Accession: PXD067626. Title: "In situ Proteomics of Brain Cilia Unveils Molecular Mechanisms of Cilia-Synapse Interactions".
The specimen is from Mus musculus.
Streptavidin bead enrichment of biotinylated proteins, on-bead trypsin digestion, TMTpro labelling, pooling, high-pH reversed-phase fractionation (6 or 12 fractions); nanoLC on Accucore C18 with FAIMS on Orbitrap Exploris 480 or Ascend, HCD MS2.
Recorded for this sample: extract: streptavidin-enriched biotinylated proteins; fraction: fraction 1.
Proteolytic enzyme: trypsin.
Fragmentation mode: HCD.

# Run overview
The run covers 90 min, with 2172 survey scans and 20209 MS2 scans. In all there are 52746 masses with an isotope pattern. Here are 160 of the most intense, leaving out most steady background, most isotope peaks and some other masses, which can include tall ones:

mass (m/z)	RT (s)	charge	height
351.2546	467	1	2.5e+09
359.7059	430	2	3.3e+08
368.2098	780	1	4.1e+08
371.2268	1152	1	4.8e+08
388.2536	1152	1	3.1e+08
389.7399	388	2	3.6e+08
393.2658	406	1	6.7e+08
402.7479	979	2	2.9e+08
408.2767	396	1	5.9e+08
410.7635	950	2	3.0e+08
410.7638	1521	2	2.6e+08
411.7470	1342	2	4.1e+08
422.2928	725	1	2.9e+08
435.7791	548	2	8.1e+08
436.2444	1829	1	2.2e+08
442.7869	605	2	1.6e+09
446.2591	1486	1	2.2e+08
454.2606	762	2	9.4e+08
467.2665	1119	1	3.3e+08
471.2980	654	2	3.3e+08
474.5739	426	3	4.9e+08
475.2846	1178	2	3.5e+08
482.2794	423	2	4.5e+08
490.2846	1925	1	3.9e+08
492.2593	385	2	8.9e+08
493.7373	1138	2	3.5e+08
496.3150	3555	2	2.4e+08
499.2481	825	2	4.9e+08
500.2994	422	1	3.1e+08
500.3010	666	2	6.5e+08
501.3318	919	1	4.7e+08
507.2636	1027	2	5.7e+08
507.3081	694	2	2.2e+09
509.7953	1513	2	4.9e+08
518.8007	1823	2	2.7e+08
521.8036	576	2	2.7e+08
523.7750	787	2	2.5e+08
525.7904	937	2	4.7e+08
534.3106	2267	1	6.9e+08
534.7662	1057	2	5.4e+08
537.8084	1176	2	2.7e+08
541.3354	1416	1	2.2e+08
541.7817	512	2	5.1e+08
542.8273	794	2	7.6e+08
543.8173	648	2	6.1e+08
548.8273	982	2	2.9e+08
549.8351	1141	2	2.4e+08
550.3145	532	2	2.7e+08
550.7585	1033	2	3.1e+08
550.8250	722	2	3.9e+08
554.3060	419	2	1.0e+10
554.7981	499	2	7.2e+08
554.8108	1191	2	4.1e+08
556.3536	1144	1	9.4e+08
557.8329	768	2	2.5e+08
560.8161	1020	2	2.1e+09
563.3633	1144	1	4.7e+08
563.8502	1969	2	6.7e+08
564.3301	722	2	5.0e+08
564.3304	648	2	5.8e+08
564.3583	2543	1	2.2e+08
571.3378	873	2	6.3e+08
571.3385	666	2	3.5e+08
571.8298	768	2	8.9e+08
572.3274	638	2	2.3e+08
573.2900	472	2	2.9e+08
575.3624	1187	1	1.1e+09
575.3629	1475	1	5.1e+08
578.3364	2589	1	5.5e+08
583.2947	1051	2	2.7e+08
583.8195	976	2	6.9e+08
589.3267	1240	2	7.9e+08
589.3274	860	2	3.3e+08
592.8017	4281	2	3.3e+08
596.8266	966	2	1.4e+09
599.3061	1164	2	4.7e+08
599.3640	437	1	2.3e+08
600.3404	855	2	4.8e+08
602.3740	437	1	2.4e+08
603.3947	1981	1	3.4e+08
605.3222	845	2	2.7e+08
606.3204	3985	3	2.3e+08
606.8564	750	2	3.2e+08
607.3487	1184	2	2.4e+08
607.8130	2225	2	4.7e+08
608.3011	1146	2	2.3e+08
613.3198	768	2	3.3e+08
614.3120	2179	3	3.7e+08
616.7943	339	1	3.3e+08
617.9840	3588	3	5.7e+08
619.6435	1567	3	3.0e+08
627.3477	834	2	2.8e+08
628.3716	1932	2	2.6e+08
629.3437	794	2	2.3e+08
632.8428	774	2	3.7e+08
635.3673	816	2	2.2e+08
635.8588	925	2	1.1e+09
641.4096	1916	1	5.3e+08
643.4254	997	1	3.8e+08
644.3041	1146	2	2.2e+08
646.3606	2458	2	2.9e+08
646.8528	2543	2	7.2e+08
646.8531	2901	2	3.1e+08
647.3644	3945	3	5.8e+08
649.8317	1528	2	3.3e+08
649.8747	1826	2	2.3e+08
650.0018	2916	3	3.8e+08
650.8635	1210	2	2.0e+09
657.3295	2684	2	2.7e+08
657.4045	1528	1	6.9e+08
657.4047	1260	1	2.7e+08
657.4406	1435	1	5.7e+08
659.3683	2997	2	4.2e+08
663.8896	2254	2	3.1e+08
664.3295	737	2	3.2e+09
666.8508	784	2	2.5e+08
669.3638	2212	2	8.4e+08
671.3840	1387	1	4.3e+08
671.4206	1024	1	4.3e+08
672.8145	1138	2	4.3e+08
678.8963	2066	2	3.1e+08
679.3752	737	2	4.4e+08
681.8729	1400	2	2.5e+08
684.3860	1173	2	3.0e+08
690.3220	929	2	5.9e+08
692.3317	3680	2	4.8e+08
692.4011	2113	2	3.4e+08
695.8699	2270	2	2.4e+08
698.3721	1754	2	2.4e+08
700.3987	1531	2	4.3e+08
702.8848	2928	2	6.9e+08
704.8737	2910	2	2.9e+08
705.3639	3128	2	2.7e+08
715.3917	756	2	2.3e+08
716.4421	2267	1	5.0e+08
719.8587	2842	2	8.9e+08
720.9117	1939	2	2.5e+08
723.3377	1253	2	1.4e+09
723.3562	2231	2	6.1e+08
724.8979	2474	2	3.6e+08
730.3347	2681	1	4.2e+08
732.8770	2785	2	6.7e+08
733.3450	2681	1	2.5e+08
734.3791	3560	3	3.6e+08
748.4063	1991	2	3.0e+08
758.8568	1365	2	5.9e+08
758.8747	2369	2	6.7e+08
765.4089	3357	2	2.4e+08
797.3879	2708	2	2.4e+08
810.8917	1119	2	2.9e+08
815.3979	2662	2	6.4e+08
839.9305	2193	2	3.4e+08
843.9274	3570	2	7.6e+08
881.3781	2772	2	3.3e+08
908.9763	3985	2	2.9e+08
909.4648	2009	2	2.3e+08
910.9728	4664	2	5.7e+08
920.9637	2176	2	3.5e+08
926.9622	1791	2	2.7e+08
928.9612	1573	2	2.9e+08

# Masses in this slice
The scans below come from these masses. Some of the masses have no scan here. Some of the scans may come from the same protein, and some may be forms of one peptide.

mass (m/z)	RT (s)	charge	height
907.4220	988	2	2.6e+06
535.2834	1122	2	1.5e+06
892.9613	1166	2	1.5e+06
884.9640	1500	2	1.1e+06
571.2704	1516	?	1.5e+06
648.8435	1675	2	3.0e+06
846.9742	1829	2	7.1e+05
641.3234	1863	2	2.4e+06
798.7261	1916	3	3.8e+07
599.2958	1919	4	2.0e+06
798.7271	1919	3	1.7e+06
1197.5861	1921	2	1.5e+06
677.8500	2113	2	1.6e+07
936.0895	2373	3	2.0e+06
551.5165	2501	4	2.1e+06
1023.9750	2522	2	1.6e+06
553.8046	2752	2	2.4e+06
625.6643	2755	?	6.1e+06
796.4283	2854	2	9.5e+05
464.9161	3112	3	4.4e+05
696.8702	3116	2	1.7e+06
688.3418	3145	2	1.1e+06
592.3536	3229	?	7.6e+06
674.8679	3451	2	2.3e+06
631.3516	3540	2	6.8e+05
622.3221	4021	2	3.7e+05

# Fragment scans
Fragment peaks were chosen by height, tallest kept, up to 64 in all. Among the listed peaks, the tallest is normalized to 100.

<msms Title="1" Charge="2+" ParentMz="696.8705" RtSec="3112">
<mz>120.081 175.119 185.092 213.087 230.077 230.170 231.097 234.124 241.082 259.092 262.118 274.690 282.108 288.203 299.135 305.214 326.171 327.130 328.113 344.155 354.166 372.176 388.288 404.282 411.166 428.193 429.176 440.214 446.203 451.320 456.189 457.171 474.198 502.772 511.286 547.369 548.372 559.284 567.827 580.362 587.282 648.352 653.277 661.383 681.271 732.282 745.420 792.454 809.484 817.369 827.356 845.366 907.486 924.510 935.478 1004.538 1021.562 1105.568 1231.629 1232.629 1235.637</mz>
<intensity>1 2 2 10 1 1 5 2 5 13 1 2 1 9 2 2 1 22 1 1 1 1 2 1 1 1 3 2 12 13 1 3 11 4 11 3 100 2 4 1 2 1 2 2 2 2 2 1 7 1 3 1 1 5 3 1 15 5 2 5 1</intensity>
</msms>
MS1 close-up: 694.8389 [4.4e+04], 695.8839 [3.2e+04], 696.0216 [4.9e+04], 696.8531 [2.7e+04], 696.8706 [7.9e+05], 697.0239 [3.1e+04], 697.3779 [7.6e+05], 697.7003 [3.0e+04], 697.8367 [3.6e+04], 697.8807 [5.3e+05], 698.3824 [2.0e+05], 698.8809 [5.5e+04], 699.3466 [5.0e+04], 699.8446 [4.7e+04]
Best candidate: EELPDNFPK(tmtpro)
Assignment confidence: firm
Fragment matches: 548.37 = y2+, 327.13 = internal PDN, 1021.56 = y6+, 259.09 = b2+, 451.32 = y1+, 511.29 = y6++, 474.20 = internal PDNF, 213.09 = internal PD, 809.48 = y4+, 231.10 = a2+, 241.08 = b2-H2O+, 924.51 = y5+, 502.77 = y6-NH3++, 567.83 = y7++, 827.36 = b7-H2O+, 305.21 = whole tag, 185.09 = internal PD-CO, 234.12 = internal NF-CO, 681.27 = b6-NH3+, 440.21 = internal LPDN, 120.08 = immonium F, 230.08 = internal DN, 1004.54 = y6-NH3+, 845.37 = b7+, 792.45 = y4-NH3+, 262.12 = internal NF, 907.49 = y5-NH3+, 326.17 = internal LPD, 354.17 = b3-H2O+, 817.37 = a7+, 372.18 = b3+

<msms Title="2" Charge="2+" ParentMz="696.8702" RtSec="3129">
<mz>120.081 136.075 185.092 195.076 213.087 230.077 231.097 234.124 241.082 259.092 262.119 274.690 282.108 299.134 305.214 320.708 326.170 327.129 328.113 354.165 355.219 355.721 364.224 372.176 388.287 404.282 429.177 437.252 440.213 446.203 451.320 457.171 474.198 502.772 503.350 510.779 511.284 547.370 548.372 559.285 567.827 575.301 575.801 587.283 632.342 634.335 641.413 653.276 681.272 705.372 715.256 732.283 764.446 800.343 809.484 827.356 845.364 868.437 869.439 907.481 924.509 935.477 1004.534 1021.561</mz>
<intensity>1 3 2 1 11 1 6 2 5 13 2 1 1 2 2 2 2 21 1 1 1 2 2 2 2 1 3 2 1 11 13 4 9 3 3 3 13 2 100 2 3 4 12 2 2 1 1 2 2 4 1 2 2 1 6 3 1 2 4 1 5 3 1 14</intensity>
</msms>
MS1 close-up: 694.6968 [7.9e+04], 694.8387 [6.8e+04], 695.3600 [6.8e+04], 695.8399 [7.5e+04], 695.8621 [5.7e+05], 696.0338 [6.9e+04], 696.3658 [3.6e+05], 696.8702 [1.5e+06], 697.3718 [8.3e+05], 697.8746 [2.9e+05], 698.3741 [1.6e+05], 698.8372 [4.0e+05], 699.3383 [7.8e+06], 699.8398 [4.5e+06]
The same precursor as scan 1 and at about the same time. Shared peaks include that scan's b7+, y1+, y2+, y4+, y5+, y6+, y6++ and y7++.
Best candidate: EELPDNFPK(tmtpro)
Assignment confidence: firm
Fragment matches: 548.37 = y2+, 327.13 = internal PDN, 1021.56 = y6+, 511.28 = y6++, 259.09 = b2+, 451.32 = y1+, 213.09 = internal PD, 474.20 = internal PDNF, 809.48 = y4+, 231.10 = a2+, 924.51 = y5+, 241.08 = b2-H2O+, 502.77 = y6-NH3++, 567.83 = y7++, 827.36 = b7-H2O+, 234.12 = internal NF-CO, 185.09 = internal PD-CO, 305.21 = whole tag, 632.34 = y8++, 372.18 = b3+, 326.17 = internal LPD, 681.27 = b6-NH3+, 262.12 = internal NF, 1004.53 = y6-NH3+, 845.36 = b7+, 120.08 = immonium F, 230.08 = internal DN, 354.17 = b3-H2O+, 907.48 = y5-NH3+, 440.21 = internal LPDN

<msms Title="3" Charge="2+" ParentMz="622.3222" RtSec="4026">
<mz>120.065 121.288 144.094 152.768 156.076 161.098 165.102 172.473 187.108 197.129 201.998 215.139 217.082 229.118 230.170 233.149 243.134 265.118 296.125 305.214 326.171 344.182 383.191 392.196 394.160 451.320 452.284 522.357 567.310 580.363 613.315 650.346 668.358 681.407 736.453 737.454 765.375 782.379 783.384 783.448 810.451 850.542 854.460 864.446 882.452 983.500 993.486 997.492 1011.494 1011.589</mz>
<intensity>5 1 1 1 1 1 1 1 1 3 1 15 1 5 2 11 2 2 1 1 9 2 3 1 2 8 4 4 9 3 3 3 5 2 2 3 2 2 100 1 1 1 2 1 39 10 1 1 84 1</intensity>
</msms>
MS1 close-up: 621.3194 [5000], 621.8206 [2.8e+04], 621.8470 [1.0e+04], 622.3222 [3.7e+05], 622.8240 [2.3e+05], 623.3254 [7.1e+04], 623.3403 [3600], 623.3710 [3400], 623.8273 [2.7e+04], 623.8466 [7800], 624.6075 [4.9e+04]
Best candidate: (tmtpro)-FDTDVELT
Assignment confidence: firm
Fragment matches: 783.38 = b4+, 1011.49 = b6+, 882.45 = b5+, 215.14 = y2-H2O+, 233.15 = y2+, 983.50 = a6+, 567.31 = b2+, 668.36 = b3+, 120.07 = y1+, 229.12 = internal VE, 452.28 = b1+, 613.32 = parent-H2O++, 650.35 = b3-H2O+, 854.46 = a5+, 344.18 = y3-H2O+, 765.38 = b4-H2O+, 243.13 = internal EL, 305.21 = whole tag, 217.08 = internal DT, 993.49 = b6-H2O+, 864.45 = b5-H2O+

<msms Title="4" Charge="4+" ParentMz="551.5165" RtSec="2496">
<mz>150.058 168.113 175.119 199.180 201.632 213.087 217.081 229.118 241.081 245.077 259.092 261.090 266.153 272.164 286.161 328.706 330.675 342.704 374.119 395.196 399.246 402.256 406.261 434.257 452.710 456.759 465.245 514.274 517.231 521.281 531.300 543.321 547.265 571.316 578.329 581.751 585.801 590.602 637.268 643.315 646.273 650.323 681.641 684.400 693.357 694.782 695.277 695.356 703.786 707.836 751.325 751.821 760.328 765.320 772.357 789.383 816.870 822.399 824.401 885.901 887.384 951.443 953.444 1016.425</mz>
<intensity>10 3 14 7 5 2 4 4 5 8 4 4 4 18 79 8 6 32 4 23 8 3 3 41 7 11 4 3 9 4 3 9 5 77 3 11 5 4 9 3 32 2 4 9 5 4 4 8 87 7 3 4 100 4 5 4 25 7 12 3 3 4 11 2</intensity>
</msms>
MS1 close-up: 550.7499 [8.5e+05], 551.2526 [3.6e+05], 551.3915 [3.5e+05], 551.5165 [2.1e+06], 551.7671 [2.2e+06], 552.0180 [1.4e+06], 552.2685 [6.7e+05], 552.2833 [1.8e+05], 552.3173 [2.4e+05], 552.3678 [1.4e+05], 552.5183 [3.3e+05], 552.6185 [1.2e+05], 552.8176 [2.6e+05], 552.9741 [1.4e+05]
Best candidate: (tmtpro)-EHLLDEEEDEEEARR
Assignment confidence: firm
Fragment matches: 760.33 = y12++, 703.79 = y11++, 286.16 = b2++, 571.32 = b2+, 434.26 = b1+, 646.27 = y10++, 342.70 = b3++, 816.87 = y13++, 395.20 = y6++, 175.12 = y1+, 581.75 = y9++, 456.76 = b5++, 684.40 = b3+, 517.23 = y8++, 637.27 = y10-H2O++, 543.32 = a2+, 245.08 = internal DE, 399.25 = b4++, 707.84 = b9++, 452.71 = y7++, 330.68 = y5++, 201.63 = y3++, 585.80 = b7++, 547.27 = parent-NH3++++, 772.36 = b10++, 241.08 = internal EE-H2O, 695.28 = y11-NH3++, 266.15 = y4++, 229.12 = internal LD, 259.09 = internal EE, 521.28 = b6++, 789.38 = y6+, 751.82 = y12-NH3++, 217.08 = internal DE-CO, 374.12 = internal DEE, 590.60 = y14+++, 694.78 = y11-H2O++, 406.26 = a1+, 514.27 = y4-NH3+, 887.38 = y7-NH3+, 402.26 = y3+, 643.32 = y5-NH3+, 751.33 = y12-H2O++, 531.30 = y4+, 1016.43 = y8-NH3+, 650.32 = b8++

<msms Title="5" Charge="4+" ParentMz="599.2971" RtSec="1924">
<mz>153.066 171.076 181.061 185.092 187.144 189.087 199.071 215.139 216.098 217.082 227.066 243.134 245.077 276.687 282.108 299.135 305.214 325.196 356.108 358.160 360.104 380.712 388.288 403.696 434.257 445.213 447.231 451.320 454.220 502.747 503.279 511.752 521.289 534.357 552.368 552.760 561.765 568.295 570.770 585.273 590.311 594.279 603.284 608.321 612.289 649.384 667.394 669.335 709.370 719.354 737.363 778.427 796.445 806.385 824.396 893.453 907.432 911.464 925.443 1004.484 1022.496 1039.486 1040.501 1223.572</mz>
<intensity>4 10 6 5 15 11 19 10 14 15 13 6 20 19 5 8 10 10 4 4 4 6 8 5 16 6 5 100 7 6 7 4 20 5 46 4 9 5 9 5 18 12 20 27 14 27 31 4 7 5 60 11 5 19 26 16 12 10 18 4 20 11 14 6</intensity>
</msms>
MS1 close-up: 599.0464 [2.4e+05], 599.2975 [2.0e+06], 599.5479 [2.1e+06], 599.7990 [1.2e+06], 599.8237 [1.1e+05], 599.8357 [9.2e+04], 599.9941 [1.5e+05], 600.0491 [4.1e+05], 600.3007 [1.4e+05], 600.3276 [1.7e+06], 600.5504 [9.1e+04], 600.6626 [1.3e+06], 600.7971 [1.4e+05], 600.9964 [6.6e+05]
Best candidate: (tmtpro)-ESSESTNTTIEDEDTK(tmtpro)
Assignment confidence: firm
Fragment matches: 451.32 = y1+, 737.36 = b4+, 552.37 = y2+, 667.39 = y3+, 608.32 = b3+, 649.38 = y3-H2O+, 824.40 = b5+, 1022.50 = y6-H2O+, 521.29 = b2+, 245.08 = internal ED, 199.07 = internal SE-H2O, 806.39 = b5-H2O+, 276.69 = y2++, 925.44 = b6+, 590.31 = b3-H2O+, 893.45 = y5-H2O+, 434.26 = b1+, 217.08 = internal SE, 187.14 = internal TI-CO, 216.10 = internal TN, 1040.50 = y6+, 227.07 = internal ED-H2O, 907.43 = b6-H2O+, 778.43 = y4-H2O+, 1039.49 = b7+, 189.09 = internal ST, 215.14 = internal TI, 325.20 = y3-H2O++, 171.08 = internal ST-H2O, 911.46 = y5+, 305.21 = whole tag, 709.37 = a4+, 503.28 = b2-H2O+, 1223.57 = b9-H2O+, 243.13 = internal IE, 568.30 = y7-H2O++, 796.45 = y4+, 447.23 = y5-H2O++, 719.35 = b4-H2O+, 534.36 = y2-H2O+, 358.16 = internal IED, 669.34 = y9-H2O++, 360.10 = internal DED, 511.75 = y6-H2O++

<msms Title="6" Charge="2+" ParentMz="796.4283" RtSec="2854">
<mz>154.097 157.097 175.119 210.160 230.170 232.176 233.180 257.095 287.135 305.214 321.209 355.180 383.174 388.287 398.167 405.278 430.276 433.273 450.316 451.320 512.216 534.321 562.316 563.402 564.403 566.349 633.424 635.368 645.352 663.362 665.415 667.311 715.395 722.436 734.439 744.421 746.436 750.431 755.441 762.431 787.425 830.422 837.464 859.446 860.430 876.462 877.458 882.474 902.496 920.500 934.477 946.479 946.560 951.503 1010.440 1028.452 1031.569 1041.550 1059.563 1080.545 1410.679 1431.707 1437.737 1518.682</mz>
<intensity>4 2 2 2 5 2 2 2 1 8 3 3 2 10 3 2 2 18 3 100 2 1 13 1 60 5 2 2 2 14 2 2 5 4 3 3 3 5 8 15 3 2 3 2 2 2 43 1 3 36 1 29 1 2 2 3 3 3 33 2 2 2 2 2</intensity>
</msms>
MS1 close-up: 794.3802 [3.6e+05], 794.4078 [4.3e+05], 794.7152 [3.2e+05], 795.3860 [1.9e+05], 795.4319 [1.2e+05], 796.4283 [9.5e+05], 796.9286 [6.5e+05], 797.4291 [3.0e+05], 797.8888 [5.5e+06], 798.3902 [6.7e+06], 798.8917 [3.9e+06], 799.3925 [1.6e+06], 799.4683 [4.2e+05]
Best candidate: (tmtpro)-QETVDC(triox)LK(tmtpro)
Assignment confidence: good
Fragment matches: 451.32 = y1+, 564.40 = y2+, 877.46 = b5+, 433.27 = b1+, 762.43 = b4+, 663.36 = b3+, 562.32 = b2+, 305.21 = whole tag, 715.40 = y3+, 744.42 = b4-H2O+, 787.43 = parent-H2O++, 1028.45 = b6+, 734.44 = a4+, 830.42 = y4+, 635.37 = a3+, 405.28 = a1+, 859.45 = b5-H2O+, 645.35 = b3-H2O+, 860.43 = b5-NH3+, 1010.44 = b6-H2O+, 534.32 = a2+

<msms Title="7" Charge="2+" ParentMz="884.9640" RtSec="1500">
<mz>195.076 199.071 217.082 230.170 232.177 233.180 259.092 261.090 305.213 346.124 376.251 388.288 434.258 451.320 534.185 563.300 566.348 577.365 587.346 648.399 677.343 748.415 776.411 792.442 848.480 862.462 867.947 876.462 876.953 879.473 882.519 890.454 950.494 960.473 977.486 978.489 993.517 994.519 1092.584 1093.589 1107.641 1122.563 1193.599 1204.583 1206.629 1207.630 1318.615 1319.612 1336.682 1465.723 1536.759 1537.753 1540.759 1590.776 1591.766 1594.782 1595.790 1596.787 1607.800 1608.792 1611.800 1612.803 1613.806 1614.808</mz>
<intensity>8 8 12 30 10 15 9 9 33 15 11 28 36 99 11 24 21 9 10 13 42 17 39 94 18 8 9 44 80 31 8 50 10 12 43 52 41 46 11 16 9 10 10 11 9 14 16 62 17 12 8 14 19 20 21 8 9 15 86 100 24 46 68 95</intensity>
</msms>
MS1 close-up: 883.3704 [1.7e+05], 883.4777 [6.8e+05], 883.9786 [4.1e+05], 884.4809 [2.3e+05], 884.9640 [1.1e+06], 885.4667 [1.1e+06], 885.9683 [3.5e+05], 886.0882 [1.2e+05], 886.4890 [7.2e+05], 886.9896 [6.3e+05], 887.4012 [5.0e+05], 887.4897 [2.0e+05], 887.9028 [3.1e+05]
Best candidate: (tmtpro)-EENVNSPEDK(tmtpro)
Assignment confidence: firm
Fragment matches: 451.32 = y1+, 792.44 = y4+, 978.49 = b6+ isotope, 890.45 = b5+, 994.52 = y6+ isotope, 977.49 = b6+, 677.34 = b3+, 993.52 = y6+, 776.41 = b4+, 434.26 = b1+, 305.21 = whole tag, 879.47 = y5+, 563.30 = b2+, 566.35 = y2+, 748.42 = a4+, 1318.62 = b9+, 1092.58 = y7+, 1206.63 = y8+, 862.46 = a5+

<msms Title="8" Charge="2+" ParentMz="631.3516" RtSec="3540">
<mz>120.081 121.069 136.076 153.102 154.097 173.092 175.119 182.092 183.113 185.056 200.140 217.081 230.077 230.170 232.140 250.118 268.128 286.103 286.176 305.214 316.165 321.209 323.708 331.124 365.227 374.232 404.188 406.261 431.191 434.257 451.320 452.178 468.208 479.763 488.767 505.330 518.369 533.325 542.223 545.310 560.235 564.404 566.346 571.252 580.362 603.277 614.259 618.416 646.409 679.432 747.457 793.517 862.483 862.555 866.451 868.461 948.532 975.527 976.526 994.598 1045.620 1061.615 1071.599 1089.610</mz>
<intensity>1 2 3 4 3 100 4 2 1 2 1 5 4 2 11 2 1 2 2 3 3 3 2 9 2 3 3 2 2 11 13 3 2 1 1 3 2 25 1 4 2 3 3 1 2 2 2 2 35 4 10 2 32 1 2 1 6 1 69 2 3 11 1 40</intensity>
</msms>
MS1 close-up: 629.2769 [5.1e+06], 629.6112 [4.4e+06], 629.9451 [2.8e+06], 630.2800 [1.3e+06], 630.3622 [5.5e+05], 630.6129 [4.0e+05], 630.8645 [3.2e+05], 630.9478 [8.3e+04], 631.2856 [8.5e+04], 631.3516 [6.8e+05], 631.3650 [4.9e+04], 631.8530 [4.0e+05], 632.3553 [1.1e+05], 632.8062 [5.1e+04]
Best candidate: (tmtpro)-EVITDNLPG
Assignment confidence: firm
Fragment matches: 173.09 = y2+, 976.53 = b6+, 1089.61 = b7+, 646.41 = b3+, 862.48 = b5+, 533.33 = b2+, 1061.62 = a7+, 434.26 = b1+, 747.46 = b4+, 331.12 = internal TDN, 948.53 = a6+, 217.08 = internal TD, 230.08 = internal DN, 505.33 = a2+, 305.21 = whole tag, 286.18 = y3+, 618.42 = a3+, 406.26 = a1+, 1071.60 = b7-H2O+

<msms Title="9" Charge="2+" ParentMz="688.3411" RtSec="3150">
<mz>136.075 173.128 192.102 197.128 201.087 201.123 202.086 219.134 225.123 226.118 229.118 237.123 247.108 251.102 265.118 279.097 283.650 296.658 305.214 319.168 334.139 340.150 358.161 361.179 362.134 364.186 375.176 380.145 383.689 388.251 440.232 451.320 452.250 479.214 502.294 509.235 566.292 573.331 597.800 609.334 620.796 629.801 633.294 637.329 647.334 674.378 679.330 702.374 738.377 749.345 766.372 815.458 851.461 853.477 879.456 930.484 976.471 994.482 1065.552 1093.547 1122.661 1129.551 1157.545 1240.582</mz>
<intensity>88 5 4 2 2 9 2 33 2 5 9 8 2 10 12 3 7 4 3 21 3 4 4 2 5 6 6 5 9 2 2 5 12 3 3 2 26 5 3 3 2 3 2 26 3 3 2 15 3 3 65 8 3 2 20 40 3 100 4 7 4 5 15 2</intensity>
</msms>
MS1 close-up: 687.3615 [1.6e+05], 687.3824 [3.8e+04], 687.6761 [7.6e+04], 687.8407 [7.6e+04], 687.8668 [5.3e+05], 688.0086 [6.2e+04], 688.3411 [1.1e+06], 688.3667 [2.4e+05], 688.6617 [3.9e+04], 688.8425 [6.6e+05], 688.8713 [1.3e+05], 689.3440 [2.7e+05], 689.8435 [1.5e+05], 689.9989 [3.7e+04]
Best candidate: (tmtpro)-M(ox)NAELDYTV
Assignment confidence: firm
Fragment matches: 994.48 = b6+, 136.08 = immonium Y, 766.37 = b4+, 930.48 = b6-CH4SO+, 219.13 = y2+, 566.29 = b2+, 637.33 = b3+, 879.46 = b5+, 702.37 = b4-CH4SO+, 1157.55 = b7+, 265.12 = internal YT, 452.25 = b1+, 251.10 = internal DY-CO, 201.12 = y2-H2O+, 229.12 = internal LD, 815.46 = b5-CH4SO+, 237.12 = internal YT-CO, 1093.55 = b7-CH4SO+, 364.19 = y3-H2O+, 380.15 = internal DYT, 362.13 = internal DYT-H2O, 1129.55 = a7+, 573.33 = b3-CH4SO+, 340.15 = internal ELD-H2O, 358.16 = internal ELD, 609.33 = a3+, 279.10 = internal DY, 976.47 = b6-H2O+, 749.35 = b4-NH3+, 738.38 = a4+, 502.29 = b2-CH4SO+, 479.21 = y4-H2O+, 851.46 = a5+, 305.21 = whole tag, 247.11 = internal YT-H2O, 679.33 = parent-H2O++, 1240.58 = b8-H2O+, 201.09 = internal AE

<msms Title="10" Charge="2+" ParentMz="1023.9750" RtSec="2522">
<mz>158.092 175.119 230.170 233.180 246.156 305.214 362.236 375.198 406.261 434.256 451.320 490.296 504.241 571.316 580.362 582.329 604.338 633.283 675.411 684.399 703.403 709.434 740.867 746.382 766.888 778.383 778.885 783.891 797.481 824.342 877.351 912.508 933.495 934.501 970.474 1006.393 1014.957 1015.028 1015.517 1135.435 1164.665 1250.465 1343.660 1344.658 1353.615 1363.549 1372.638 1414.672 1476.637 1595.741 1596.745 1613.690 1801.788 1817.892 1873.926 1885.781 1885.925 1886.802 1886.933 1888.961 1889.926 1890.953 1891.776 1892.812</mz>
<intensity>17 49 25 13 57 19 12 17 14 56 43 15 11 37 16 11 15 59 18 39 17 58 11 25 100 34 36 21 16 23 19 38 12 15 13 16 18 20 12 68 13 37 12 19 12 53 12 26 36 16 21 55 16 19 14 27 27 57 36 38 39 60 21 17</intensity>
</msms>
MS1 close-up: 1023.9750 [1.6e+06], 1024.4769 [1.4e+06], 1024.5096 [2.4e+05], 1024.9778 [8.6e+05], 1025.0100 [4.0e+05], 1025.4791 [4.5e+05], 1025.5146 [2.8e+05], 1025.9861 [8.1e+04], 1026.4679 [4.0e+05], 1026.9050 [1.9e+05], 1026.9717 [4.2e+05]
Against scan 4, the neutral mass is about 156.10 Da lighter. Shared peaks include that scan's b1+, b2+, b3+ and y1+. Moved by the same mass: scan 4's y3+ to 246.16 (y2+ here), y4+ to 375.20 (y3+ here), y6+ to 633.28 (y5+ here).
Best candidate: (tmtpro)-EHLLDEEEDEEEAR
Assignment confidence: firm
Fragment matches: 1135.44 = y9+, 633.28 = y5+, 246.16 = y2+, 434.26 = b1+, 1613.69 = y13+, 1363.55 = y11+, 175.12 = y1+, 684.40 = b3+, 912.51 = b5+, 1250.47 = y10+, 571.32 = b2+, 1476.64 = y12+, 1414.67 = b9+, 877.35 = y7+, 305.21 = whole tag, 158.09 = y1-NH3+, 375.20 = y3+, 1006.39 = y8+, 1801.79 = b12+, 797.48 = b4+, 406.26 = a1+, 504.24 = y4+

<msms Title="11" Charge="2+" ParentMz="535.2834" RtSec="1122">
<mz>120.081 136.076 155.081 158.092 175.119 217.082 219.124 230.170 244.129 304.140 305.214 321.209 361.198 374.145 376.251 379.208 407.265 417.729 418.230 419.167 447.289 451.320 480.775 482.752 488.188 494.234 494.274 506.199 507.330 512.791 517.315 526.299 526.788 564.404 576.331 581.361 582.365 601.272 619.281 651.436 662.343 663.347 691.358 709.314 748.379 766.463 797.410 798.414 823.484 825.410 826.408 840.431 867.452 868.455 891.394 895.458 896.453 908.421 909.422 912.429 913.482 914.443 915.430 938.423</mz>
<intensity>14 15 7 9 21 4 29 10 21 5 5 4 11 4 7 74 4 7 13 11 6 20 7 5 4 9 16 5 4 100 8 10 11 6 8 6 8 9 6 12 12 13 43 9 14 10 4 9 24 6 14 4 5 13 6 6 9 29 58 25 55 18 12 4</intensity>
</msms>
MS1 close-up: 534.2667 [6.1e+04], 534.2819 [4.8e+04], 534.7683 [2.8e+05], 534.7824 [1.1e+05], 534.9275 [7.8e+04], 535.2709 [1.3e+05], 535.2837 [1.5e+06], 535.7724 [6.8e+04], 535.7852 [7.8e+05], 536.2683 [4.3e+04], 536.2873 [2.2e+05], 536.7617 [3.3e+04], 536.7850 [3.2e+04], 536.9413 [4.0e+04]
Best candidate: (tmtpro)-AAEDGFR
Assignment confidence: firm
Fragment matches: 379.21 = y3+, 691.36 = b4+, 175.12 = y1+, 120.08 = immonium F, 748.38 = b5+, 361.20 = y3-H2O+, 494.23 = y4+, 158.09 = y1-NH3+, 576.33 = b3+, 376.25 = b1+, 447.29 = b2+, 305.21 = whole tag

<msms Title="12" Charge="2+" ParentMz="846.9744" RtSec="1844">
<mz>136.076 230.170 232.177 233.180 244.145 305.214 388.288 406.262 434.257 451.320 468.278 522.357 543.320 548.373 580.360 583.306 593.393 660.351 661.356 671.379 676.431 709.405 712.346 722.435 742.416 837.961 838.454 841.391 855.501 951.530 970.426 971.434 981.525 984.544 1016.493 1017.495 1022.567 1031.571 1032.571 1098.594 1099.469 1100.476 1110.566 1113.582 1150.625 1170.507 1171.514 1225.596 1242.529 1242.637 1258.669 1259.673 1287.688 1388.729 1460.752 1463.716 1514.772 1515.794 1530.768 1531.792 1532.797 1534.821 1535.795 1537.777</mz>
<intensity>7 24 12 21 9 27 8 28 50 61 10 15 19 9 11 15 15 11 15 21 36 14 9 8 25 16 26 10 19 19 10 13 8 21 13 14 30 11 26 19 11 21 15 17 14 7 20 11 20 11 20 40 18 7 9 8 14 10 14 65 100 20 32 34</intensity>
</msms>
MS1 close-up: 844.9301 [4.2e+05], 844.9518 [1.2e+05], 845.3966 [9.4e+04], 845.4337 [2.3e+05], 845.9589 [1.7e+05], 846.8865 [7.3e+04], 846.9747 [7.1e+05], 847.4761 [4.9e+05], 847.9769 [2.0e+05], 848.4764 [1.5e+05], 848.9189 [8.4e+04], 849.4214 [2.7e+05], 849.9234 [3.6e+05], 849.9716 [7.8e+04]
Best candidate: (tmtpro)-THQALEEEK(tmtpro)
Assignment confidence: firm
Fragment matches: 451.32 = y1+, 1022.57 = y6+, 406.26 = b1+, 305.21 = whole tag, 838.45 = y4+, 742.42 = b4+, 984.54 = b6+, 671.38 = b3+, 543.32 = b2+, 951.53 = y5+, 855.50 = b5+, 1287.69 = y8+, 1113.58 = b7+, 837.96 = parent-H2O++, 709.41 = y3+, 1150.63 = y7+, 1225.60 = b8-NH3+, 1242.64 = b8+, 580.36 = y2+

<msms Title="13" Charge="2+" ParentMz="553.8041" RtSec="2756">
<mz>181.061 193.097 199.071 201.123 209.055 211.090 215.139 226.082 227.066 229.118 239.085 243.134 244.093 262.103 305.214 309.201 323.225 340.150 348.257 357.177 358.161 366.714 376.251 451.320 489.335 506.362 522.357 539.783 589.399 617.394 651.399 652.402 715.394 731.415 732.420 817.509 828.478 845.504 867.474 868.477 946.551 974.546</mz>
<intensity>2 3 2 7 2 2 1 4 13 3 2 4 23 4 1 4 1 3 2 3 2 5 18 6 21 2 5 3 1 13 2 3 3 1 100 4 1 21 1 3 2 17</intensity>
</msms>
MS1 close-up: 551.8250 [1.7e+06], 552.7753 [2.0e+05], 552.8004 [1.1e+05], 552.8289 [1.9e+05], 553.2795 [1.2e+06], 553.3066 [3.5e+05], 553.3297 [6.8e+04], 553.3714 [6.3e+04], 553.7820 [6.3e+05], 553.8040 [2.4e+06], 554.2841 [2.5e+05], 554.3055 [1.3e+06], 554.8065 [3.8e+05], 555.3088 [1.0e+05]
Best candidate: (tmtpro)-ALQDLEN
Assignment confidence: firm
Fragment matches: 732.42 = b4+, 244.09 = y2-H2O+, 489.34 = b2+, 845.50 = b5+, 376.25 = b1+, 974.55 = b6+, 617.39 = b3+, 201.12 = internal DL-CO, 262.10 = y2+, 817.51 = a5+, 243.13 = internal LE, 357.18 = y3-H2O+, 229.12 = internal DL, 715.39 = b4-NH3+, 946.55 = a6+, 348.26 = a1+, 358.16 = y3-NH3+, 305.21 = whole tag, 215.14 = internal LE-CO, 589.40 = a3+, 828.48 = b5-NH3+

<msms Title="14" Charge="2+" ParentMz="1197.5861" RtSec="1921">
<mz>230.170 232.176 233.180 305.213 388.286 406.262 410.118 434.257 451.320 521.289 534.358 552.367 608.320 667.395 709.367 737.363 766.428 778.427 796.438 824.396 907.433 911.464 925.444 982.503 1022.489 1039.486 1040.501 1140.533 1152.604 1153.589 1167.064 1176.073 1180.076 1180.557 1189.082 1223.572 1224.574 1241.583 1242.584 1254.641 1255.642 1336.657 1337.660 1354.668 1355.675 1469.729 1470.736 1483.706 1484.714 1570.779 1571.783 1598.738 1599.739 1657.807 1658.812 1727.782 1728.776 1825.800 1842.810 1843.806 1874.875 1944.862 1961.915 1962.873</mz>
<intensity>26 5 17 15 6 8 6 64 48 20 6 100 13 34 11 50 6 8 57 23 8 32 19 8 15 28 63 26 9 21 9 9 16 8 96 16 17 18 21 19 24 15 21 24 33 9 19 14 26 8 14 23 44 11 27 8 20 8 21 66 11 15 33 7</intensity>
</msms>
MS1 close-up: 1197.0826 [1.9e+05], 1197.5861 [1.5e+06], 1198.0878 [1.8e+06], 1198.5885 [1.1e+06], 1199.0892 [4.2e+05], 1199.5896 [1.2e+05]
Same neutral mass as scan 5, at another charge and at about the same time. The peaks in common include that scan's b6+, b7+, y1+, y2+, y3+, y4+, y5+ and y6+.
Best candidate: (tmtpro)-ESSESTNTTIEDEDTK(tmtpro)
Assignment confidence: firm
Fragment matches: 552.37 = y2+, 1189.08 = parent-NH3++, 434.26 = b1+, 1040.50 = y6+, 796.44 = y4+, 737.36 = b4+, 451.32 = y1+, 1599.74 = b12+ isotope, 667.40 = y3+, 1355.68 = y9+, 911.46 = y5+, 1039.49 = b7+, 1140.53 = b8+, 1354.67 = b10+, 1255.64 = y8+ isotope, 1598.74 = b12+, 824.40 = b5+, 1242.58 = b9+ isotope, 1337.66 = b10-H2O+ isotope, 1842.81 = b14+, 1153.59 = y7+, 521.29 = b2+, 925.44 = b6+, 1254.64 = y8+, 1241.58 = b9+, 1224.57 = b9-H2O+ isotope, 1223.57 = b9-H2O+, 1022.49 = y6-H2O+, 305.21 = whole tag, 1336.66 = b10-H2O+, 1571.78 = y11+ isotope, 1483.71 = b11+, 608.32 = b3+, 709.37 = a4+, 1657.81 = y12+, 1469.73 = y10+, 406.26 = a1+, 1570.78 = y11+, 907.43 = b6-H2O+, 1727.78 = b13+, 778.43 = y4-H2O+, 534.36 = y2-H2O+

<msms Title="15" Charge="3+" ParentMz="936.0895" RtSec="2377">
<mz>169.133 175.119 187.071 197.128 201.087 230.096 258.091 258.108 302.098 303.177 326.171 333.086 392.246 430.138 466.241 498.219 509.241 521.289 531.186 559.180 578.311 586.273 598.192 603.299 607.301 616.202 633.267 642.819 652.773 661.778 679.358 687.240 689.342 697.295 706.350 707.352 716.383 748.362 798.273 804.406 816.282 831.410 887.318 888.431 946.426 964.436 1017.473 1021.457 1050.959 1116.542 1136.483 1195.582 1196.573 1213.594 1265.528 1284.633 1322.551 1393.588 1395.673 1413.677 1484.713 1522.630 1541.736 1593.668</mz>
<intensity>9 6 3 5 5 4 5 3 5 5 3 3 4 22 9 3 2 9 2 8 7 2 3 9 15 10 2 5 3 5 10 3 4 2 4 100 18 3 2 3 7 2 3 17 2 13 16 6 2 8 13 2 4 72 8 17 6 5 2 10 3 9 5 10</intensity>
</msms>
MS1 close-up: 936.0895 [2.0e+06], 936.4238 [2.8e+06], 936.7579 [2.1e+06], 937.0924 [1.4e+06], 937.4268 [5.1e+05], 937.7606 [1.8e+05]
Best candidate: (tmtpro)-SEGEPC(cam)GDEGAEAPVEGDIHYQR
Assignment confidence: firm
Fragment matches: 707.35 = b4+, 1213.59 = y10+, 430.14 = internal PC(cam)GD, 716.38 = y5+, 1284.63 = y11+, 888.43 = y7+, 1017.47 = y8+, 607.30 = y10++, 964.44 = b6+, 1136.48 = b8+, 1593.67 = b13+, 1413.68 = y12+, 616.20 = internal PC(cam)GDEG, 679.36 = a4+, 603.30 = y4+, 1522.63 = b12+, 169.13 = internal PV-CO, 466.24 = y3+, 521.29 = b2+, 1265.53 = b9+, 1116.54 = y9+, 559.18 = internal PC(cam)GDE, 578.31 = b3+, 1021.46 = b7+, 175.12 = y1+, 1322.55 = b10+, 258.09 = internal PC(cam), 642.82 = y11++, 1541.74 = y14+, 303.18 = y2+, 302.10 = internal GDE, 197.13 = internal PV, 201.09 = internal AE, 1393.59 = b11+, 392.25 = b1+, 230.10 = internal PC(cam)-CO, 689.34 = b4-H2O+, 1196.57 = y10-NH3+, 258.11 = internal EGA, 187.07 = internal EG, 498.22 = internal PVEGD, 1484.71 = y13+, 326.17 = internal PVE, 804.41 = b5+, 333.09 = internal C(cam)GD, 831.41 = y6+, 1395.67 = y12-H2O+, 1195.58 = y10-H2O+, 509.24 = y8++, 946.43 = b6-H2O+, 586.27 = y4-NH3+

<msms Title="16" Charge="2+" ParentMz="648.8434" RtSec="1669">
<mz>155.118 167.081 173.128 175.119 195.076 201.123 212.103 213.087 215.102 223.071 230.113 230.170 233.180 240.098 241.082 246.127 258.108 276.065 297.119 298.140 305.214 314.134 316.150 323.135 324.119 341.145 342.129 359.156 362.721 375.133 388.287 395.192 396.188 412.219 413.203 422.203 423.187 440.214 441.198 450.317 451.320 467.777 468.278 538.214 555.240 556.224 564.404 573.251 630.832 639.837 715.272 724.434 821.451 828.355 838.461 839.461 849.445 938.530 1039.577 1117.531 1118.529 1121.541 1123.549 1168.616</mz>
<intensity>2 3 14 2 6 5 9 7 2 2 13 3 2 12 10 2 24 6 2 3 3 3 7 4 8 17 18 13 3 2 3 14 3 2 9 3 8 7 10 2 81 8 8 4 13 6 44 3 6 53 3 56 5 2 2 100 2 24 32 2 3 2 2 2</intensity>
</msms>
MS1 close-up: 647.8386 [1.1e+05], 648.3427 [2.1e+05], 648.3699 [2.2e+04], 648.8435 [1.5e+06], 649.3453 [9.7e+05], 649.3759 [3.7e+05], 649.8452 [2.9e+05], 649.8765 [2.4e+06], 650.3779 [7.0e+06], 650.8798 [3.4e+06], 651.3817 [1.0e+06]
Best candidate: QETVDC(cam)LK(tmtpro)
Assignment confidence: firm
Fragment matches: 839.46 = y4+, 451.32 = y1+, 724.43 = y3+, 639.84 = parent-H2O++, 564.40 = y2+, 1039.58 = y6+, 938.53 = y5+, 258.11 = b2+, 342.13 = b3-NH3+, 341.15 = b3-H2O+, 173.13 = internal TV-CO, 230.11 = a2+, 359.16 = b3+, 555.24 = b5-H2O+, 240.10 = b2-H2O+, 241.08 = b2-NH3+, 441.20 = b4-NH3+, 440.21 = b4-H2O+, 316.15 = internal TVD, 276.07 = internal DC(cam), 556.22 = b5-NH3+, 201.12 = internal TV, 821.45 = y4-H2O+, 305.21 = whole tag, 715.27 = b6-H2O+, 573.25 = b5+, 298.14 = internal TVD-H2O, 375.13 = internal VDC(cam), 828.36 = b7-H2O+, 1168.62 = y7+, 215.10 = internal VD

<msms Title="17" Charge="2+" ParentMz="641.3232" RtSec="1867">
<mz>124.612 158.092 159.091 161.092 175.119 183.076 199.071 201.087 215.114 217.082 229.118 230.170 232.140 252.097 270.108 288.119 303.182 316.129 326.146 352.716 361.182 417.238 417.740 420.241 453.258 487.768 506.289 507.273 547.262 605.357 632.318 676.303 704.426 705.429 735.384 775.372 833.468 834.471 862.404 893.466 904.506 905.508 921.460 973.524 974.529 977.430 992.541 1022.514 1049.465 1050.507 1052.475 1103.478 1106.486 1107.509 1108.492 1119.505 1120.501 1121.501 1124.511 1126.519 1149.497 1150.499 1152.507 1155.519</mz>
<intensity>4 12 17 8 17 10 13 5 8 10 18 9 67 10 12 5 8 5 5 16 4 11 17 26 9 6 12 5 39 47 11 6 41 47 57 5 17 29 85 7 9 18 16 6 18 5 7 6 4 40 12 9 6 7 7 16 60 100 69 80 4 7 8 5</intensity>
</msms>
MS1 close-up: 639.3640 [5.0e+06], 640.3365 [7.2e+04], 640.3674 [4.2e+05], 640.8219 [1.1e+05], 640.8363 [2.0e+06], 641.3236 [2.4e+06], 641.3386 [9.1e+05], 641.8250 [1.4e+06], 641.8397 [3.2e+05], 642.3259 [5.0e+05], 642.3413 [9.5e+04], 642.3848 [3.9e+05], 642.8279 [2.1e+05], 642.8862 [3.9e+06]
Best candidate: (tmtpro)-DSVEWEGR
Assignment confidence: firm
Fragment matches: 862.40 = y7+, 232.14 = y2+, 735.38 = b4+, 1050.51 = b6+, 547.26 = y4+, 420.24 = b1+, 159.09 = immonium W, 175.12 = y1+, 921.46 = b5+, 158.09 = y1-NH3+, 632.32 = parent-H2O++, 215.11 = y2-NH3+, 893.47 = a5+, 676.30 = y5+, 1022.51 = a6+, 507.27 = b2+, 775.37 = y6+, 361.18 = y3+

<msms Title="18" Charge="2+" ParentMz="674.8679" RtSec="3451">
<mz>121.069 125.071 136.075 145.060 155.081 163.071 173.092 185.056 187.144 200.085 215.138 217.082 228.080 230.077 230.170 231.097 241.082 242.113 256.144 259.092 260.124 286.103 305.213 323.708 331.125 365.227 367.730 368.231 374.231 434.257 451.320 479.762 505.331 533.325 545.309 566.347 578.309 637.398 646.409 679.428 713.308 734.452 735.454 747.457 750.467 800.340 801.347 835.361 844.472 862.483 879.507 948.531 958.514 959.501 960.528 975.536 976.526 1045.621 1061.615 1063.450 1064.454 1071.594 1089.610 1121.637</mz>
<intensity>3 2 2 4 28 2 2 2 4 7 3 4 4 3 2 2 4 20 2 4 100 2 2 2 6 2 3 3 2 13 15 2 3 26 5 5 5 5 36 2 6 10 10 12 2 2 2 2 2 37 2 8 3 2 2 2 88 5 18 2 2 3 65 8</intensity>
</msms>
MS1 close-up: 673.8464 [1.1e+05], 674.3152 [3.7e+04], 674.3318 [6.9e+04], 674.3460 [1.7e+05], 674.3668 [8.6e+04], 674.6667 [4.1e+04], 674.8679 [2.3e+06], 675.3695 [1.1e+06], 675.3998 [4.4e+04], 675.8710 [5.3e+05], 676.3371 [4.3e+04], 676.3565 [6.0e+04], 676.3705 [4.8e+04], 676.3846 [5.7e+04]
Relative to scan 8, the neutral mass is about 87.03 Da heavier. The peaks in common include scan 8's b1+, b2+, b3+, b4+, b5+, b6+ and b7+. Moved by the same mass: scan 8's y2+ to 260.12 (y3+ here).
Best candidate: (tmtpro)-EVITDNLPGS
Assignment confidence: firm
Fragment matches: 260.12 = y3+, 976.53 = b6+, 1089.61 = b7+, 862.48 = b5+, 646.41 = b3+, 155.08 = internal PG, 533.33 = b2+, 242.11 = y3-H2O+, 1061.62 = a7+, 434.26 = b1+, 747.46 = b4+, 948.53 = a6+, 331.13 = internal TDN, 187.14 = internal IT-CO, 145.06 = y2-H2O+, 217.08 = internal TD, 958.51 = b6-H2O+, 505.33 = a2+, 230.08 = internal DN, 215.14 = internal IT, 1071.59 = b7-H2O+, 305.21 = whole tag, 959.50 = b6-NH3+, 844.47 = b5-H2O+, 163.07 = y2+

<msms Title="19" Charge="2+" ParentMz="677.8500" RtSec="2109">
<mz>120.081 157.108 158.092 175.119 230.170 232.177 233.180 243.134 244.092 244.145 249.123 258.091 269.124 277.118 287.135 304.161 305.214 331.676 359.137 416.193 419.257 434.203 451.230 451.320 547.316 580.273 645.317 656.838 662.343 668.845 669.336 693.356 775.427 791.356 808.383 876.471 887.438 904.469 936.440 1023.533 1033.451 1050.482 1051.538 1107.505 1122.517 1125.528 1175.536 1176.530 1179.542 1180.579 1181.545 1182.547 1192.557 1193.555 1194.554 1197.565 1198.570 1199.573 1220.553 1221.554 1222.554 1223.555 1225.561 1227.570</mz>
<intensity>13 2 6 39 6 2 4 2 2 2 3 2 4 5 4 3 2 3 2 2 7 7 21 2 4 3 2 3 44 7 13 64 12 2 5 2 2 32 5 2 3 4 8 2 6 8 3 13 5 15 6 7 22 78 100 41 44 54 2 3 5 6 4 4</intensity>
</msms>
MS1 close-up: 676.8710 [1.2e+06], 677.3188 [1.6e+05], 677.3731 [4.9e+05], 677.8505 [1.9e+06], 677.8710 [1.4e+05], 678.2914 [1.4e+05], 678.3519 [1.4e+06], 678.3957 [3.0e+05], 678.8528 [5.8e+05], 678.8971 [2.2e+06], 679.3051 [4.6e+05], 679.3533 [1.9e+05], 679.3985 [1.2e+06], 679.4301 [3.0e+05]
Best candidate: (tmtpro)-NQDLEFER
Assignment confidence: firm
Fragment matches: 693.36 = y5+, 662.34 = b3+, 175.12 = y1+, 904.47 = b5+, 451.23 = y3+, 1180.58 = b7+, 120.08 = immonium F, 669.34 = parent-NH3++, 775.43 = b4+, 1051.54 = b6+, 668.85 = parent-H2O++, 434.20 = y3-NH3+, 419.26 = b1+, 158.09 = y1-NH3+, 936.44 = y7+, 808.38 = y6+, 277.12 = internal EF, 287.14 = y2-NH3+, 547.32 = b2+, 249.12 = internal EF-CO, 580.27 = y4+, 304.16 = y2+, 876.47 = a5+, 243.13 = internal LE, 305.21 = whole tag, 887.44 = b5-NH3+, 791.36 = y6-NH3+, 157.11 = y1-H2O+, 645.32 = b3-NH3+, 244.09 = internal QD

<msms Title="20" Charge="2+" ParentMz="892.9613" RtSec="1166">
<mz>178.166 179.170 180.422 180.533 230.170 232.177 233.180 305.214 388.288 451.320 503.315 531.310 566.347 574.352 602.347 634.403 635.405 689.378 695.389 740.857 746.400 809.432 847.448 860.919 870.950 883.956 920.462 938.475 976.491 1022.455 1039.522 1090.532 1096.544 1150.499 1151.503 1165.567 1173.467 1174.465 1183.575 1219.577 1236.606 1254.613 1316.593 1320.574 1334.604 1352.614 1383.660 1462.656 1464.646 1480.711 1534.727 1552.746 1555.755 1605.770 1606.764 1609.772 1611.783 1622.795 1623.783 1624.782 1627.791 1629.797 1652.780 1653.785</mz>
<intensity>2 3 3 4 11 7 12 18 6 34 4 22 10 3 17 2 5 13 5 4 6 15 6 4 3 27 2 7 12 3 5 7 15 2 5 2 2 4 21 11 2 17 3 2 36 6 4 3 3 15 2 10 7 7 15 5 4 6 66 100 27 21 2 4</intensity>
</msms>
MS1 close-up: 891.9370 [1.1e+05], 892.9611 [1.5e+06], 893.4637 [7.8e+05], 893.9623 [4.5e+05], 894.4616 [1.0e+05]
Best candidate: (tmtpro)-PEASGTENEDK(tmtpro)
Assignment confidence: firm
Fragment matches: 1334.60 = b10+, 451.32 = y1+, 883.96 = parent-H2O++, 531.31 = b2+, 1183.58 = y8+, 305.21 = whole tag, 602.35 = b3+, 1254.61 = y9+, 809.43 = y4+, 1096.54 = y7+, 689.38 = b4+, 976.49 = b7+, 1219.58 = b9+, 566.35 = y2+, 938.48 = y5+, 1090.53 = b8+, 847.45 = b6+, 746.40 = b5+, 695.39 = y3+, 1039.52 = y6+, 1383.66 = y10+, 503.32 = a2+, 574.35 = a3+, 1316.59 = b10-H2O+, 1165.57 = y8-H2O+, 920.46 = y5-H2O+, 1236.61 = y9-H2O+

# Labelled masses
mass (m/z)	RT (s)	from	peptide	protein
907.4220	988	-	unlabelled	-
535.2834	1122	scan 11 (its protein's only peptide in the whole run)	(tmtpro)-AAEDGFR	Pacsin3 (rests on one peptide)
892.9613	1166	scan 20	(tmtpro)-PEASGTENEDK(tmtpro)	Gucy1a2
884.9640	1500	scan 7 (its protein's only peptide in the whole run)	(tmtpro)-EENVNSPEDK(tmtpro)	Atrx (rests on one peptide)
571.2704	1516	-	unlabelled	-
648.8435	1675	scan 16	QETVDC(cam)LK(tmtpro)	Camk2a (or a close relative)
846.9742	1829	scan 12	(tmtpro)-THQALEEEK(tmtpro)	Gucy1a2
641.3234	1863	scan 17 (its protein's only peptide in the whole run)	(tmtpro)-DSVEWEGR	Elp5 (rests on one peptide)
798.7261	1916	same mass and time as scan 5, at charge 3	(tmtpro)-ESSESTNTTIEDEDTK(tmtpro)	Camk2a
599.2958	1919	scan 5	(tmtpro)-ESSESTNTTIEDEDTK(tmtpro)	Camk2a
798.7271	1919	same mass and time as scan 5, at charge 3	(tmtpro)-ESSESTNTTIEDEDTK(tmtpro)	Camk2a
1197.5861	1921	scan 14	(tmtpro)-ESSESTNTTIEDEDTK(tmtpro)	Camk2a
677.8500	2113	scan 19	(tmtpro)-NQDLEFER	Aco1
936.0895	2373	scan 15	(tmtpro)-SEGEPC(cam)GDEGAEAPVEGDIHYQR	Slc32a1
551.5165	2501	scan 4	(tmtpro)-EHLLDEEEDEEEARR	Wdr7
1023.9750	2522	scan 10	(tmtpro)-EHLLDEEEDEEEAR	Wdr7
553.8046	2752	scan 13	(tmtpro)-ALQDLEN	Rprd1b (or a close relative)
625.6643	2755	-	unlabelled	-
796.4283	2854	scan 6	(tmtpro)-QETVDC(triox)LK(tmtpro)	Camk2a (or a close relative)
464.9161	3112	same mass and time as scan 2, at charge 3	EELPDNFPK(tmtpro)	Gucy1a2
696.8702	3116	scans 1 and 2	EELPDNFPK(tmtpro)	Gucy1a2
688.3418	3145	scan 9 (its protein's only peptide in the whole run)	(tmtpro)-M(ox)NAELDYTV	Gltp (rests on one peptide)
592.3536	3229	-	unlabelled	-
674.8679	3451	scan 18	(tmtpro)-EVITDNLPGS	Slc32a1
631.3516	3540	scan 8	(tmtpro)-EVITDNLPG	Slc32a1
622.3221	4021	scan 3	(tmtpro)-FDTDVELT	Aco1

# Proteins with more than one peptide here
- Scans 1, 2, 12 and 20: 3 peptides of Guanylate cyclase soluble subunit alpha-2 (Gucy1a2, F8VQK3). These scans cover residues 390-400, 477-485 and 678-686 of its 730 residues.
- Scans 3 and 19: 2 peptides of Cytoplasmic aconitate hydratase (Aco1, P28271). These scans cover residues 142-149 and 865-872 of its 889 residues.
- Scans 4 and 10: 2 peptides of WD repeat-containing protein 7 (Wdr7, Q920I9). These scans cover residues 756-770 of its 1489 residues.
- Scans 5, 6, 14 and 16: 2 peptides of Calcium/calmodulin-dependent protein kinase type II subunit alpha (Camk2a, P11798). These scans cover residues 284-291 and 329-344 of its 478 residues. 1 of the peptides could also come from a close relative.
- Scans 8, 15 and 18: 3 peptides of Vesicular inhibitory amino acid transporter (Slc32a1, O35633). These scans cover residues 65-87 and 368-377 of its 525 residues.